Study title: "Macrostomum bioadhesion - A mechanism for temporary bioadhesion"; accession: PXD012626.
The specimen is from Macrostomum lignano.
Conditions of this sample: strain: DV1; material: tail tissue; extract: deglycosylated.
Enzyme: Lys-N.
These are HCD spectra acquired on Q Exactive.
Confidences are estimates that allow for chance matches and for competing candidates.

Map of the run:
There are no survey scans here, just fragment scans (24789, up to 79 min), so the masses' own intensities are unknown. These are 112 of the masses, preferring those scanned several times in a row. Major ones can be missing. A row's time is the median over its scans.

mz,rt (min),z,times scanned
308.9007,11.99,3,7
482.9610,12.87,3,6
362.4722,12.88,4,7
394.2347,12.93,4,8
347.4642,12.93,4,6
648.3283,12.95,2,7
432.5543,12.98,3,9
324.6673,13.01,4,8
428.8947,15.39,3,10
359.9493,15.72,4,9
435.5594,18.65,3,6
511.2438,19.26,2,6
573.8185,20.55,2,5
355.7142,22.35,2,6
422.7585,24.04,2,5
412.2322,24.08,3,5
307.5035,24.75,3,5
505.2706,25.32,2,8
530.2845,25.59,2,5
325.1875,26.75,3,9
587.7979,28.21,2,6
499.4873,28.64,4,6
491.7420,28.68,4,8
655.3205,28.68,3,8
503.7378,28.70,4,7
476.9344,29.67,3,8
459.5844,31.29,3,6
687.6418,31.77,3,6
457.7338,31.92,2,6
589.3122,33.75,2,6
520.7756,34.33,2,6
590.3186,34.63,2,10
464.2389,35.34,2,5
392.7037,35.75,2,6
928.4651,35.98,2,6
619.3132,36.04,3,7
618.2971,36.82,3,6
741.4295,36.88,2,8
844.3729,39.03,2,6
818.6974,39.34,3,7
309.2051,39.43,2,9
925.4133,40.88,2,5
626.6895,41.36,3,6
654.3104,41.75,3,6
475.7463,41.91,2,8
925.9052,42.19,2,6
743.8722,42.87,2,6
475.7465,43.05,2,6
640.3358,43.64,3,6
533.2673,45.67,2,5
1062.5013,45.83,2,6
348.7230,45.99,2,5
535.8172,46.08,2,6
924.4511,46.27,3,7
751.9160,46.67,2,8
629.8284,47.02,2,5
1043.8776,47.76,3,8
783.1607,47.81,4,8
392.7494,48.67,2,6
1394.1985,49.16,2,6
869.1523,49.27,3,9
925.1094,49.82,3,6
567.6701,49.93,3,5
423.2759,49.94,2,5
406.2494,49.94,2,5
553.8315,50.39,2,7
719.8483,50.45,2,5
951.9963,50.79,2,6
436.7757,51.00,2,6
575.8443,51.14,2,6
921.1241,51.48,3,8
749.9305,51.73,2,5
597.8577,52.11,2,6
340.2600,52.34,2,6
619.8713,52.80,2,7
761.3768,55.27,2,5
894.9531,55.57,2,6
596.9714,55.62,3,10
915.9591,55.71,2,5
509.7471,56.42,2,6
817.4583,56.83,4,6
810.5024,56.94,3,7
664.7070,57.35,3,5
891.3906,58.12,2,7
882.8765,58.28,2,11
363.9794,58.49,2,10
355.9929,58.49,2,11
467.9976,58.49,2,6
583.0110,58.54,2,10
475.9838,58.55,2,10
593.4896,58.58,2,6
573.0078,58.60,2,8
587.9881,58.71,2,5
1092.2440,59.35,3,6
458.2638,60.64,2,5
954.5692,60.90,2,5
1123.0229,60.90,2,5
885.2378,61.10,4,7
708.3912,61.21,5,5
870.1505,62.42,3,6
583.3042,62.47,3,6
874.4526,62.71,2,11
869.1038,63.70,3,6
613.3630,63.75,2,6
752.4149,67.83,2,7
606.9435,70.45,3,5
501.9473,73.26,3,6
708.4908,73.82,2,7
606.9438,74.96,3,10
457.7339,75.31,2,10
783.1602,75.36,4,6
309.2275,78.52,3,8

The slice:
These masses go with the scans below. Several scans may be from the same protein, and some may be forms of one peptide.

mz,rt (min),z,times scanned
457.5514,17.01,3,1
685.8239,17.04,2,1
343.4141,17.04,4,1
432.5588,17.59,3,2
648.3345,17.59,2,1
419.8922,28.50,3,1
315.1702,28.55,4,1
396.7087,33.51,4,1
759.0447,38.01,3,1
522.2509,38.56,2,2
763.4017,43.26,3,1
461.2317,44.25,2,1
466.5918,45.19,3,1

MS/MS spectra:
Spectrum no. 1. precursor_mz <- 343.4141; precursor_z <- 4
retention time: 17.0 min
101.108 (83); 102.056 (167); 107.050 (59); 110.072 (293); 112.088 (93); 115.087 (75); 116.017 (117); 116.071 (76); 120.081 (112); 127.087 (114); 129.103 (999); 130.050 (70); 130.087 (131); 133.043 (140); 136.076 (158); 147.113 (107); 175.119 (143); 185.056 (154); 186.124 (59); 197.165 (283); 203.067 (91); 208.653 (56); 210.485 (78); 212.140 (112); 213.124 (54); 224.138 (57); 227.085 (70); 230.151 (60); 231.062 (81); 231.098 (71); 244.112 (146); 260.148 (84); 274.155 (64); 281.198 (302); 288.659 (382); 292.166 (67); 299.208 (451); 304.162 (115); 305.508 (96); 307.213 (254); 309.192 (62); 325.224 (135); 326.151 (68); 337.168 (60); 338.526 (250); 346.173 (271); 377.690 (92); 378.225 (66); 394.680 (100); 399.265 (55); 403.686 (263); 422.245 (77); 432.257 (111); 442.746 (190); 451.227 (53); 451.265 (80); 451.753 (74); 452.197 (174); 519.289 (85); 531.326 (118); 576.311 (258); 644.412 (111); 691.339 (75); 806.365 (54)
Interpretation: KYC(+57.02)LDDGSKRE (99%)
Source protein: a variant or close relative of ADF-H domain-containing protein (BOX15_Mlig024657g1, A0A267G9N6)
Identified fragments: 304.162 y2, 432.257 y3, 519.289 y4, 260.148 y4 2+, 576.311 y5, 288.659 y5 2+, 691.339 y6, 346.173 y6 2+, 806.365 y7, 403.686 y7 2+, 292.166 b2, 452.197 b3, 130.050 y1-H2O, 337.168 y6-H2O 2+, 394.680 y7-H2O 2+, 451.227 y8-H2O 2+, 274.155 b2-H2O, 101.108 a1, 102.056 imm(E), 112.088 imm(R-NH3), 133.043 imm(C(cam)), 136.076 imm(Y)

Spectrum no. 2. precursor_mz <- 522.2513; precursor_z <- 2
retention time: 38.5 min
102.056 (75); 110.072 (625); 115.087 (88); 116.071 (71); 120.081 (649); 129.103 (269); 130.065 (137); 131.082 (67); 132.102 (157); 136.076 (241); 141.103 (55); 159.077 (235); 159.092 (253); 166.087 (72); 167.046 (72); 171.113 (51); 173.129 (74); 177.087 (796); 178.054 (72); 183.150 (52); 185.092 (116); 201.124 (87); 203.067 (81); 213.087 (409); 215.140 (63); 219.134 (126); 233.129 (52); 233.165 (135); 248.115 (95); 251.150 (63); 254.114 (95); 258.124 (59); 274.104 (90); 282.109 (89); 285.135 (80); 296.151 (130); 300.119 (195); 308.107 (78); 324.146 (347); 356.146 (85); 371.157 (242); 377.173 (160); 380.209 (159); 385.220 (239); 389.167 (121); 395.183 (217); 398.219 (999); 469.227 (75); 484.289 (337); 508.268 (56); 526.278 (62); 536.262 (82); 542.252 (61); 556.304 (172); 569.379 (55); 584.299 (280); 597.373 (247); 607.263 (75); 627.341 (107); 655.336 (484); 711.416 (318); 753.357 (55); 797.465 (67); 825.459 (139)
Interpretation: FIHWAPDSA (99%)
Source protein: ADF-H domain-containing protein (BOX15_Mlig024657g1, A0A267G9N6)
Identified fragments: 177.087 y2, 389.167 y4, 398.219 b3, 584.299 b4, 655.336 b5, 159.077 y2-H2O, 274.104 y3-H2O, 371.157 y4-H2O, 380.209 b3-H2O, 233.165 a2, 556.304 a4, 627.341 a5, 185.092 internal PD-CO, 203.067 internal DS, 213.087 internal PD, 251.150 internal IH, 258.124 internal WA, 282.109 internal PDS-H2O, 296.151 internal HW-CO, 300.119 internal PDS, 324.146 internal HW, 395.183 internal HWA, 508.268 internal IHWA, 110.072 imm(H), 120.081 imm(F), 159.092 imm(W)

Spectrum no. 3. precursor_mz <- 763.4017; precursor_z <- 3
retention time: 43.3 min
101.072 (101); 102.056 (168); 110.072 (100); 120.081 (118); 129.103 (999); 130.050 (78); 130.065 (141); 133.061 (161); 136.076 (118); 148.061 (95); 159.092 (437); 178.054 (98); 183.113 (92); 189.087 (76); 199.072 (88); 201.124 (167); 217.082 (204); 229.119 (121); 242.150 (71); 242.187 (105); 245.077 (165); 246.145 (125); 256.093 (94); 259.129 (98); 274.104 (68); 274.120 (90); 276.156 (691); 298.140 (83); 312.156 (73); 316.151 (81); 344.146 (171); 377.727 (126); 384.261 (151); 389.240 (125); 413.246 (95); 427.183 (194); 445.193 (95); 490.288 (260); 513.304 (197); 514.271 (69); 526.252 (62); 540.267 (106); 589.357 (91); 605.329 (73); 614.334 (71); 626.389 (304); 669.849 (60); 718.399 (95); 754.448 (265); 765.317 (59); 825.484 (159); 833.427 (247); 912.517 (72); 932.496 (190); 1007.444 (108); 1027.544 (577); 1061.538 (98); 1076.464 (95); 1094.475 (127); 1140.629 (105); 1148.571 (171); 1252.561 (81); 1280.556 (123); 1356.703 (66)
Interpretation: KGVVEIQASDLSEVDEVTIKE (99%)
Source protein: a variant or close relative of ADF-H domain-containing protein (BOX15_Mlig024657g1, A0A267G9N6)
Identified fragments: 148.061 y1, 276.156 y2, 389.240 y3, 490.288 y4, 589.357 y5, 718.399 y6, 833.427 y7, 932.496 y8, 1061.538 y9, 1148.571 y10, 384.261 b4, 513.304 b5, 626.389 b6, 754.448 b7, 377.727 b7 2+, 825.484 b8, 413.246 b8 2+, 912.517 b9, 1027.544 b10, 514.271 b10 2+, 1140.629 b11, 614.334 b12 2+, 1356.703 b13, 130.050 y1-H2O, 259.129 y2-NH3, 605.329 b12-H2O 2+, 669.849 b13-H2O 2+, 183.113 internal LS-H2O, 189.087 internal SE-CO, 199.072 internal SE-H2O, 201.124 internal LS, 217.082 internal SE, 229.119 internal VE, 242.150 internal IQ, 242.187 internal IK, 245.077 internal DE, 256.093 internal ASD-H2O, 274.104 internal ASD, 298.140 internal SDL-H2O, 316.151 internal SDL, 344.146 internal EVD, 445.193 internal DLSE, 101.072 imm(Q), 102.056 imm(E)

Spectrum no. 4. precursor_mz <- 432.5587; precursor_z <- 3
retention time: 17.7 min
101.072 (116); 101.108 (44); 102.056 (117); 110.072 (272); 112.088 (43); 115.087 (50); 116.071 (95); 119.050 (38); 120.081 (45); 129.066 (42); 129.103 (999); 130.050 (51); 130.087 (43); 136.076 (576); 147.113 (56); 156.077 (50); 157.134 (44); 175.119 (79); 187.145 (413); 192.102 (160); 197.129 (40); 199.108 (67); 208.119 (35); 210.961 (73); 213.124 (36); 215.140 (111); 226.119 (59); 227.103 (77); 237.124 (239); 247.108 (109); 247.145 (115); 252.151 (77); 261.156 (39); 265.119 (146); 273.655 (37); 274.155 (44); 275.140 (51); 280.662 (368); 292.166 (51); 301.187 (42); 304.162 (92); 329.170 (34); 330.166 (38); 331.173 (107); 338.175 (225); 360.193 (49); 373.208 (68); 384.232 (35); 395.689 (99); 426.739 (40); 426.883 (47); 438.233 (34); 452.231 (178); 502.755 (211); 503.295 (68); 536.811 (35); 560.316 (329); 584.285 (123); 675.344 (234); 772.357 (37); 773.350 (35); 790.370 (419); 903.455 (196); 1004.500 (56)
Interpretation: KYTLDDGAKRE (99%)
Source protein: ADF-H domain-containing protein (BOX15_Mlig024657g1, A0A267G9N6)
Identified fragments: 304.162 y2, 503.295 y4, 252.151 y4 2+, 560.316 y5, 280.662 y5 2+, 675.344 y6, 338.175 y6 2+, 790.370 y7, 395.689 y7 2+, 903.455 y8, 452.231 y8 2+, 1004.500 y9, 502.755 y9 2+, 584.285 y10 2+, 292.166 b2, 130.050 y1-H2O, 208.119 y3-NH3 2+, 329.170 y6-H2O 2+, 772.357 y7-H2O, 773.350 y7-NH3, 274.155 b2-H2O, 275.140 b2-NH3, 101.108 a1, 426.883 parent-NH3 3+, 101.072 internal GA-CO, 129.066 internal GA, 187.145 internal TL-CO, 197.129 internal TL-H2O, 215.140 internal TL, 237.124 internal YT-CO, 247.108 internal YT-H2O, 265.119 internal YT, 330.166 internal TLD, 102.056 imm(E), 112.088 imm(R-NH3), 136.076 imm(Y)

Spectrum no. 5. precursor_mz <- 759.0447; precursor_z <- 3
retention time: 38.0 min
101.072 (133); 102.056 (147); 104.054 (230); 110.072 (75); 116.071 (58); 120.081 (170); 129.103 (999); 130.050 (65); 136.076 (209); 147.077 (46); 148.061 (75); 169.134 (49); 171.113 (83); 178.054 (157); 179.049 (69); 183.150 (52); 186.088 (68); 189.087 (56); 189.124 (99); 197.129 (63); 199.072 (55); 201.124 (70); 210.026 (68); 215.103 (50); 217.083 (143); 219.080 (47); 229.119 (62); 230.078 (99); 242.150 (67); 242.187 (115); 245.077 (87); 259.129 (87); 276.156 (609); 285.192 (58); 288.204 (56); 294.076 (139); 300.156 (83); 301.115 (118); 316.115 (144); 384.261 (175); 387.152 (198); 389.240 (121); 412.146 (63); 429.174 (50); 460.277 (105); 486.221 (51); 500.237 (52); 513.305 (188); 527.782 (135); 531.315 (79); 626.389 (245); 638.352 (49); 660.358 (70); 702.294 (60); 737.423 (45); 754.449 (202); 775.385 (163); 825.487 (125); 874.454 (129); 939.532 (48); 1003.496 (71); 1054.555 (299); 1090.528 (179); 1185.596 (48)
Interpretation: KGVVEIQANDMSEVDEAAIKE (99%)
Source protein: ADF-H domain-containing protein (BOX15_Mlig024657g1, A0A267G9N6)
Identified fragments: 148.061 y1, 276.156 y2, 389.240 y3, 460.277 y4, 531.315 y5, 660.358 y6, 775.385 y7, 874.454 y8, 1003.496 y9, 1090.528 y10, 285.192 b3, 384.261 b4, 513.305 b5, 626.389 b6, 754.449 b7, 825.487 b8, 939.532 b9, 1054.555 b10, 527.782 b10 2+, 1185.596 b11, 130.050 y1-H2O, 259.129 y2-NH3, 737.423 b7-NH3, 186.088 internal AN, 189.087 internal SE-CO, 199.072 internal SE-H2O, 201.124 internal VE-CO, 215.103 internal VD, 217.083 internal SE, 219.080 internal MS, 229.119 internal VE, 230.078 internal ND, 242.150 internal IQ, 242.187 internal IK, 245.077 internal DE, 301.115 internal AND, 316.115 internal DEA, 387.152 internal DEAA, 429.174 internal QAND, 101.072 imm(Q), 102.056 imm(E), 104.054 imm(M)

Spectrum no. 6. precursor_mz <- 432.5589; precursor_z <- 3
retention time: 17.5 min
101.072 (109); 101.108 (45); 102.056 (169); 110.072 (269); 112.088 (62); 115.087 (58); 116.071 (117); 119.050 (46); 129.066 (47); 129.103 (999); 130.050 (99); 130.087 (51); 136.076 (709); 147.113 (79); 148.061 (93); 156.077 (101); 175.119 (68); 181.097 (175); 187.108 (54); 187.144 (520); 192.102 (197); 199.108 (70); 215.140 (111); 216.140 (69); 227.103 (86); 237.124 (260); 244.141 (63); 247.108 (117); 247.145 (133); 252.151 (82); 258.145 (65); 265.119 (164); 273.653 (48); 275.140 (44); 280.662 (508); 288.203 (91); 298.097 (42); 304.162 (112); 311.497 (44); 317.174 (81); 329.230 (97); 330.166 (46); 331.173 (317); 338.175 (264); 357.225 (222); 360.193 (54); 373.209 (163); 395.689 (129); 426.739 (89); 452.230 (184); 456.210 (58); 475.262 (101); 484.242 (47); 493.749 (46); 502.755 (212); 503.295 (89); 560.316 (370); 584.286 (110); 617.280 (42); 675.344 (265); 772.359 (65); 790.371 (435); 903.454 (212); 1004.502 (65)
The same precursor as scan 4 and at about the same time. The peaks in common include that scan's y6 2+, y7, y7 2+, y8, y8 2+, y9, y9 2+ and y10 2+.
Interpretation: KYTLDDGAKRE (99%)
Source protein: ADF-H domain-containing protein (BOX15_Mlig024657g1, A0A267G9N6)
Identified fragments: 148.061 y1, 304.162 y2, 503.295 y4, 252.151 y4 2+, 560.316 y5, 280.662 y5 2+, 675.344 y6, 338.175 y6 2+, 790.371 y7, 395.689 y7 2+, 903.454 y8, 452.230 y8 2+, 1004.502 y9, 502.755 y9 2+, 584.286 y10 2+, 130.050 y1-H2O, 772.359 y7-H2O, 493.749 y9-H2O 2+, 275.140 b2-NH3, 101.108 a1, 101.072 internal GA-CO, 129.066 internal GA, 187.144 internal TL-CO, 215.140 internal TL, 237.124 internal YT-CO, 247.108 internal YT-H2O, 265.119 internal YT, 330.166 internal TLD, 102.056 imm(E), 112.088 imm(R-NH3), 136.076 imm(Y)

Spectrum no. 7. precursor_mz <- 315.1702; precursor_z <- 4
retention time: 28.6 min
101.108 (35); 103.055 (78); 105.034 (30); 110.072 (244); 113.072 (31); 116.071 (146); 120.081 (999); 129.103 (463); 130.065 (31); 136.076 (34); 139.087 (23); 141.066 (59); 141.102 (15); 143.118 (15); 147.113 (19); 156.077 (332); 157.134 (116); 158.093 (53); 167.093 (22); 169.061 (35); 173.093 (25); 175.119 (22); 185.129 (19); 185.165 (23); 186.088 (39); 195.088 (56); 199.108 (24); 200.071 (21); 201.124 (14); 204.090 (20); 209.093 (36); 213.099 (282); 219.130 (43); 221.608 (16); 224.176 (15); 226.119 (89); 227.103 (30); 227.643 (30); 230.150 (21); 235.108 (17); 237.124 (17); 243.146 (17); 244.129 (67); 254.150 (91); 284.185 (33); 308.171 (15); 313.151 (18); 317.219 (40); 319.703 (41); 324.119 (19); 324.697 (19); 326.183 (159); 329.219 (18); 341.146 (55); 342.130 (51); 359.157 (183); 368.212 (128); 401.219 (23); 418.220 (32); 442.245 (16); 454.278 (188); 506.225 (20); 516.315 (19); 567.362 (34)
Interpretation: KDDFNAIKLGH (99%)
Source protein: ADF-H domain-containing protein (BOX15_Mlig024657g1, A0A267G9N6)
Identified fragments: 156.077 y1, 213.099 y2, 326.183 y3, 454.278 y4, 227.643 y4 2+, 567.362 y5, 284.185 y5 2+, 319.703 y6 2+, 244.129 b2, 359.157 b3, 506.225 b4, 195.088 y2-H2O, 308.171 y3-H2O, 219.130 y4-NH3 2+, 368.212 y7-NH3 2+, 226.119 b2-H2O, 227.103 b2-NH3, 341.146 b3-H2O, 342.130 b3-NH3, 101.108 a1, 157.134 internal AI-CO, 158.093 internal NA-CO, 185.129 internal AI, 186.088 internal NA, 110.072 imm(H), 120.081 imm(F)

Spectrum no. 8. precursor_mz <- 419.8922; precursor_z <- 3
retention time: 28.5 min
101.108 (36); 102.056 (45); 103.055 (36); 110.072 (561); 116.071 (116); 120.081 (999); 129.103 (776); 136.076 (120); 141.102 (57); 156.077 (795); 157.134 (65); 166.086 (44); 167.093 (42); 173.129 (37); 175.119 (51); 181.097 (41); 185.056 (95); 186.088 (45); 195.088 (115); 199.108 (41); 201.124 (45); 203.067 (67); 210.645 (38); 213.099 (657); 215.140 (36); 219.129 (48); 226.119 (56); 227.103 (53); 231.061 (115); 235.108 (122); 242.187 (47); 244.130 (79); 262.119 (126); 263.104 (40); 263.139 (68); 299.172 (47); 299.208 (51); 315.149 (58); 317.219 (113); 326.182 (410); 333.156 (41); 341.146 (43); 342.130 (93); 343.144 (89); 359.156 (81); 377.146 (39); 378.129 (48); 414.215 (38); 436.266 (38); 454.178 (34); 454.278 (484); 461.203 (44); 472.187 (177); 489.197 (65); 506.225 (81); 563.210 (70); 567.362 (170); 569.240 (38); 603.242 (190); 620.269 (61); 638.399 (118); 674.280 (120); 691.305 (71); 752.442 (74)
Same neutral mass as scan 7, in a different charge state and at about the same time. The peaks in common include scan 7's b2, b3, b4, y1, y2, y3, y4 and y5.
Interpretation: KDDFNAIKLGH (99%)
Source protein: ADF-H domain-containing protein (BOX15_Mlig024657g1, A0A267G9N6)
Identified fragments: 156.077 y1, 213.099 y2, 326.182 y3, 454.278 y4, 567.362 y5, 638.399 y6, 752.442 y7, 244.130 b2, 359.156 b3, 506.225 b4, 620.269 b5, 691.305 b6, 195.088 y2-H2O, 436.266 y4-H2O, 219.129 y4-NH3 2+, 226.119 b2-H2O, 227.103 b2-NH3, 341.146 b3-H2O, 342.130 b3-NH3, 489.197 b4-NH3, 603.242 b5-NH3, 674.280 b6-NH3, 101.108 a1, 414.215 parent-NH3 3+, 186.088 internal NA, 203.067 internal DD-CO, 231.061 internal DD, 235.108 internal DF-CO, 242.187 internal IK, 262.119 internal FN, 263.104 internal DF, 299.172 internal NAI, 299.208 internal KLG, 333.156 internal FNA, 377.146 internal DFN, 378.129 internal DDF, 110.072 imm(H), 120.081 imm(F)

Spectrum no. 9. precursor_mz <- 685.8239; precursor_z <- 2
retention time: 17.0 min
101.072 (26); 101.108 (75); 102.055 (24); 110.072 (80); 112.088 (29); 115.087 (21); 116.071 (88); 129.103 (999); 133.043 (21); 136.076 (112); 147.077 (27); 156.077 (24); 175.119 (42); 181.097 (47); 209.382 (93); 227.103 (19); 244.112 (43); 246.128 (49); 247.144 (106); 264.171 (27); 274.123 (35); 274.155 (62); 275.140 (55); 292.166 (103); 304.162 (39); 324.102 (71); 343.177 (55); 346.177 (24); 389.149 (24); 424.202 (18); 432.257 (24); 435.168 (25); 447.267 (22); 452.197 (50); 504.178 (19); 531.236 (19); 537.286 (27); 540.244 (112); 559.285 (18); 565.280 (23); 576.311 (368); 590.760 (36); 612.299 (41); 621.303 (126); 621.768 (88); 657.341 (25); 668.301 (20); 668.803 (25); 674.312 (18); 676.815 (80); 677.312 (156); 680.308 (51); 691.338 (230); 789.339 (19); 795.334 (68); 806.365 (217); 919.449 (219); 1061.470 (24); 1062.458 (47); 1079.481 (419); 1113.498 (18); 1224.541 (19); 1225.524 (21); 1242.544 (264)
The same neutral mass as scan 1, in a different charge state and at about the same time. Recurring here: that scan's b2, b3, y2, y3, y5, y6, y6 2+ and y7.
Interpretation: KYC(+57.02)LDDGSKRE (99%)
Source protein: a variant or close relative of ADF-H domain-containing protein (BOX15_Mlig024657g1, A0A267G9N6)
Identified fragments: 304.162 y2, 432.257 y3, 576.311 y5, 691.338 y6, 346.177 y6 2+, 806.365 y7, 919.449 y8, 1079.481 y9, 540.244 y9 2+, 1242.544 y10, 292.166 b2, 452.197 b3, 565.280 b4, 680.308 b5, 795.334 b6, 612.299 b10 2+, 559.285 y5-NH3, 674.312 y6-NH3, 789.339 y7-NH3, 1061.470 y9-H2O, 1062.458 y9-NH3, 531.236 y9-H2O 2+, 1224.541 y10-H2O, 1225.524 y10-NH3, 274.155 b2-H2O, 275.140 b2-NH3, 435.168 b3-NH3, 101.108 a1, 264.171 a2, 424.202 a3, 537.286 a4, 676.815 parent-H2O 2+, 677.312 parent-NH3 2+, 246.128 internal C(+57.02)L-CO, 274.123 internal C(+57.02)L, 324.102 internal YC(+57.02), 389.149 internal C(+57.02)LD, 504.178 internal C(+57.02)LDD, 102.055 imm(E), 112.088 imm(R-NH3), 133.043 imm(C(cam)), 136.076 imm(Y)

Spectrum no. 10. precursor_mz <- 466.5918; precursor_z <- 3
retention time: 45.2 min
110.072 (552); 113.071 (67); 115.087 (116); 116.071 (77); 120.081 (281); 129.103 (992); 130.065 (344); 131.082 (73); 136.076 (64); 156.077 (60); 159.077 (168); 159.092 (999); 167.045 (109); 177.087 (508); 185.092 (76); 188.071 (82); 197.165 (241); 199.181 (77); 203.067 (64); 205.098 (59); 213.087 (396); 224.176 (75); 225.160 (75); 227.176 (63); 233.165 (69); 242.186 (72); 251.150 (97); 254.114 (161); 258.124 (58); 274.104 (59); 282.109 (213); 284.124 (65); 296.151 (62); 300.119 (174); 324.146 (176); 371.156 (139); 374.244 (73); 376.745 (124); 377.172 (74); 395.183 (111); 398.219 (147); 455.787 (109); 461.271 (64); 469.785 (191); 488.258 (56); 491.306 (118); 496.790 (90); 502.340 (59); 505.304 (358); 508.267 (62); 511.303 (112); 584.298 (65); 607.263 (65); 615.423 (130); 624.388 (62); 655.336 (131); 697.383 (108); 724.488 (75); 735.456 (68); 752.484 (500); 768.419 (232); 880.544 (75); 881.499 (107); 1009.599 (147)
Against scan 2, the neutral mass is about 354.27 Da heavier. Recurring here: that scan's y2. Moved by the same mass: scan 2's b3 to 752.484 (b6 here), b5 to 1009.599 (b8 here).
Interpretation: KLLFIHWAPDSA (99%)
Source protein: ADF-H domain-containing protein (BOX15_Mlig024657g1, A0A267G9N6)
Identified fragments: 177.087 y2, 242.186 b2, 502.340 b4, 615.423 b5, 752.484 b6, 376.745 b6 2+, 469.785 b7 2+, 1009.599 b8, 505.304 b8 2+, 159.077 y2-H2O, 274.104 y3-H2O, 371.156 y4-H2O, 224.176 b2-H2O, 225.160 b2-NH3, 735.456 b6-NH3, 461.271 b7-NH3 2+, 496.790 b8-NH3 2+, 724.488 a6, 185.092 internal PD-CO, 199.181 internal LL-CO, 203.067 internal DS, 213.087 internal PD, 227.176 internal LL, 251.150 internal IH, 258.124 internal WA, 282.109 internal PDS-H2O, 284.124 internal APD, 296.151 internal HW-CO, 300.119 internal PDS, 324.146 internal HW, 374.244 internal LLF, 395.183 internal HWA, 398.219 internal FIH, 508.267 internal IHWA, 511.303 internal LFIH, 584.298 internal FIHW, 110.072 imm(H), 120.081 imm(F), 159.092 imm(W)

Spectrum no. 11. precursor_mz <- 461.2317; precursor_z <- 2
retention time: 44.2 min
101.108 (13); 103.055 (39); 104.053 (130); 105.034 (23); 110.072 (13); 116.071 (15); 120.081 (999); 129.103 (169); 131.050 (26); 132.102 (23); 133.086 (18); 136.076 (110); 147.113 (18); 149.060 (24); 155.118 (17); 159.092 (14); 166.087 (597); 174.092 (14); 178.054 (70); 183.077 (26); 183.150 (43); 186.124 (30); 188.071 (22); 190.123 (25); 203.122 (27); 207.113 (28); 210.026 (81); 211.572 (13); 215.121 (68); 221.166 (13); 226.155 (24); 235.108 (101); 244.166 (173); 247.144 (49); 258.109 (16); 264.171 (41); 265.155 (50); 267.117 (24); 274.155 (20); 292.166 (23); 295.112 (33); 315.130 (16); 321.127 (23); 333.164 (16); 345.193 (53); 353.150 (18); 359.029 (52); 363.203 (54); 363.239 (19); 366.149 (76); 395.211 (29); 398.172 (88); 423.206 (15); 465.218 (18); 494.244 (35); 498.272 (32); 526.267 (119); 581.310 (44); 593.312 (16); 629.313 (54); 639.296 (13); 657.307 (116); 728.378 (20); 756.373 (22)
Interpretation: KYAYMVF (99%)
Source protein: ADF-H domain-containing protein (BOX15_Mlig024657g1, A0A267G9N6)
Identified fragments: 166.087 y1, 265.155 y2, 292.166 b2, 363.203 b3, 526.267 b4, 657.307 b5, 756.373 b6, 247.144 y2-H2O, 274.155 b2-H2O, 345.193 b3-H2O, 639.296 b5-H2O, 101.108 a1, 264.171 a2, 498.272 a4, 629.313 a5, 728.378 a6, 207.113 internal YA-CO, 235.108 internal YA, 267.117 internal YM-CO, 295.112 internal YM, 366.149 internal AYM, 398.172 internal YAY, 465.218 internal AYMV, 104.053 imm(M), 120.081 imm(F), 136.076 imm(Y)

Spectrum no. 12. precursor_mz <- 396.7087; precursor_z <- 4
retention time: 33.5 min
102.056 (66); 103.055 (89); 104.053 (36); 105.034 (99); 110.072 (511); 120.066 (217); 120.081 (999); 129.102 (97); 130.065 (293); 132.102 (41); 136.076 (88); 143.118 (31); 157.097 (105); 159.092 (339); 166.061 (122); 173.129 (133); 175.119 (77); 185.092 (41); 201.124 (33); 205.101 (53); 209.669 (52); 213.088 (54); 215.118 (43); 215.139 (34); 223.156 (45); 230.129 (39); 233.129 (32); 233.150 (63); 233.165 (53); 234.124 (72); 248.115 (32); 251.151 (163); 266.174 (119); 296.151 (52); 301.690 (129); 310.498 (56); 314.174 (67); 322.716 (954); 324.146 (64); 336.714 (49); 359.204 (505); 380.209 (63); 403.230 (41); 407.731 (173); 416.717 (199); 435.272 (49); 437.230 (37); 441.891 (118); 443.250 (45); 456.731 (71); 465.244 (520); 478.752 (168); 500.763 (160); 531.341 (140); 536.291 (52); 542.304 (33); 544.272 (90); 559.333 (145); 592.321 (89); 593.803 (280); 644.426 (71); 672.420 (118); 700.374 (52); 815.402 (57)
Interpretation: FIHWAPDSARIRD (99%)
Source protein: ADF-H domain-containing protein (BOX15_Mlig024657g1, A0A267G9N6)
Identified fragments: 403.230 y3, 559.333 y4, 359.204 y6 2+, 416.717 y7 2+, 465.244 y8 2+, 310.498 y8 3+, 500.763 y9 2+, 593.803 y10 2+, 441.891 y11 3+, 542.304 y4-NH3, 700.374 y6-NH3, 815.402 y7-NH3, 456.731 y8-NH3 2+, 380.209 b3-H2O, 233.165 a2, 185.092 internal PD-CO, 213.088 internal PD, 223.156 internal IH-CO, 251.151 internal IH, 296.151 internal HW-CO, 324.146 internal HW, 437.230 internal IHW, 110.072 imm(H), 120.081 imm(F), 159.092 imm(W)

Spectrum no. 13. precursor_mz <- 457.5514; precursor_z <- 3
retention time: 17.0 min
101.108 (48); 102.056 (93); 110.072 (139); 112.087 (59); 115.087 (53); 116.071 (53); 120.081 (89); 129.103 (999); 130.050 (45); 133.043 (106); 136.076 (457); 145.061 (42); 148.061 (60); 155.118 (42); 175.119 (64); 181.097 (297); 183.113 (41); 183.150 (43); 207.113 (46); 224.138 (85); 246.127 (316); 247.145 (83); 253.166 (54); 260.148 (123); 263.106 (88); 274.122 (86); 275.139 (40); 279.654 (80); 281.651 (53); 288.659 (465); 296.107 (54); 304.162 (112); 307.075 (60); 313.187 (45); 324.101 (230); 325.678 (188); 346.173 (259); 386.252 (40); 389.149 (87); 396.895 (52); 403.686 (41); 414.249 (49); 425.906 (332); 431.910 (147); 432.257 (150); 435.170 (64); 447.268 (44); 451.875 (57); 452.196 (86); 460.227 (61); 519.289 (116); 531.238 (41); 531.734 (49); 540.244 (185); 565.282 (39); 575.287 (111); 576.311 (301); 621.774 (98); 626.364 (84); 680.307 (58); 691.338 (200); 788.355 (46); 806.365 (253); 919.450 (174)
Same neutral mass as scan 9, at another charge and at about the same time. Shared peaks include scan 9's y2, y3, y5, y6, y6 2+, y7, y8 and y9 2+.
Interpretation: KYC(+57.02)LDDGSKRE (99%)
Source protein: a variant or close relative of ADF-H domain-containing protein (BOX15_Mlig024657g1, A0A267G9N6)
Identified fragments: 148.061 y1, 304.162 y2, 432.257 y3, 519.289 y4, 260.148 y4 2+, 576.311 y5, 288.659 y5 2+, 691.338 y6, 346.173 y6 2+, 806.365 y7, 403.686 y7 2+, 919.450 y8, 460.227 y8 2+, 540.244 y9 2+, 621.774 y10 2+, 452.196 b3, 565.282 b4, 680.307 b5, 130.050 y1-H2O, 414.249 y3-H2O, 279.654 y5-H2O 2+, 788.355 y7-H2O, 531.238 y9-H2O 2+, 531.734 y9-NH3 2+, 275.139 b2-NH3, 435.170 b3-NH3, 101.108 a1, 451.875 parent-NH3 3+, 145.061 internal GS, 246.127 internal C(+57.02)L-CO, 274.122 internal C(+57.02)L, 296.107 internal YC(+57.02)-CO, 324.101 internal YC(+57.02), 389.149 internal C(+57.02)LD, 102.056 imm(E), 112.087 imm(R-NH3), 133.043 imm(C(cam)), 136.076 imm(Y)

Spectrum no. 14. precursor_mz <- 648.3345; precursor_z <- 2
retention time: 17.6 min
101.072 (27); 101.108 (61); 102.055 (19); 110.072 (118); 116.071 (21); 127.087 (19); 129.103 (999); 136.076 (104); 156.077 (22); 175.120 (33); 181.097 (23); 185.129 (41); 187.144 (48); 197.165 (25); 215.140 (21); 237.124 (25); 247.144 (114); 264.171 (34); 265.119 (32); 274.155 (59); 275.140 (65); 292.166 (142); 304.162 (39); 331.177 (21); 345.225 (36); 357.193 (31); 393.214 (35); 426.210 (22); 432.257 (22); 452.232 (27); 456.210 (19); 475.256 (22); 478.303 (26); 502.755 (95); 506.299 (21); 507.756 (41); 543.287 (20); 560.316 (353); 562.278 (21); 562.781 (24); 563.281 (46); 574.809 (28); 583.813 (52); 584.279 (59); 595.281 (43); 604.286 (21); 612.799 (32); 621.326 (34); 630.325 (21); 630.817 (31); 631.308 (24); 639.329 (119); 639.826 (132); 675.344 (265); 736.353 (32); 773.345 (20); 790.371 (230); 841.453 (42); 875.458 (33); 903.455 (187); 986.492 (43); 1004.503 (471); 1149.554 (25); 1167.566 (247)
The same neutral mass as scan 4, in a different charge state and at about the same time. Recurring here: scan 4's y2, y5, y6, y7, y8, y8 2+, y9 and y9 2+.
Interpretation: KYTLDDGAKRE (99%)
Source protein: ADF-H domain-containing protein (BOX15_Mlig024657g1, A0A267G9N6)
Identified fragments: 304.162 y2, 432.257 y3, 560.316 y5, 675.344 y6, 790.371 y7, 903.455 y8, 452.232 y8 2+, 1004.503 y9, 502.755 y9 2+, 1167.566 y10, 292.166 b2, 393.214 b3, 506.299 b4, 621.326 b5, 736.353 b6, 574.809 b10 2+, 543.287 y5-NH3, 773.345 y7-NH3, 986.492 y9-H2O, 1149.554 y10-H2O, 274.155 b2-H2O, 275.140 b2-NH3, 101.108 a1, 264.171 a2, 478.303 a4, 639.329 parent-H2O 2+, 639.826 parent-NH3 2+, 187.144 internal TL-CO, 215.140 internal TL, 237.124 internal YT-CO, 265.119 internal YT, 102.055 imm(E), 136.076 imm(Y)

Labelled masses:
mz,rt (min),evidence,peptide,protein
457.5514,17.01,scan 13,KYC(+57.02)LDDGSKRE,a variant or close relative of ADF-H domain-containing protein (A0A267G9N6)
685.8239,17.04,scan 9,KYC(+57.02)LDDGSKRE,a variant or close relative of ADF-H domain-containing protein (A0A267G9N6)
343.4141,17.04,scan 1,KYC(+57.02)LDDGSKRE,a variant or close relative of ADF-H domain-containing protein (A0A267G9N6)
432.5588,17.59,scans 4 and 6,KYTLDDGAKRE,ADF-H domain-containing protein (A0A267G9N6)
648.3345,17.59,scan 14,KYTLDDGAKRE,ADF-H domain-containing protein (A0A267G9N6)
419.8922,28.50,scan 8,KDDFNAIKLGH,ADF-H domain-containing protein (A0A267G9N6)
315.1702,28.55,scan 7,KDDFNAIKLGH,ADF-H domain-containing protein (A0A267G9N6)
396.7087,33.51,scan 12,FIHWAPDSARIRD,ADF-H domain-containing protein (A0A267G9N6)
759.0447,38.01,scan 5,KGVVEIQANDMSEVDEAAIKE,ADF-H domain-containing protein (A0A267G9N6)
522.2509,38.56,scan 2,FIHWAPDSA,ADF-H domain-containing protein (A0A267G9N6)
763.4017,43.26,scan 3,KGVVEIQASDLSEVDEVTIKE,a variant or close relative of ADF-H domain-containing protein (A0A267G9N6)
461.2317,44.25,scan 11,KYAYMVF,ADF-H domain-containing protein (A0A267G9N6)
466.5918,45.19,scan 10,KLLFIHWAPDSA,ADF-H domain-containing protein (A0A267G9N6)

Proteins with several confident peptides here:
- Scans 1, 2, 3, 4, 5, 6, 7, 8, 9, 10, 11, 12, 13 and 14: 9 peptides of ADF-H domain-containing protein (BOX15_Mlig024657g1, A0A267G9N6) or of its close relatives.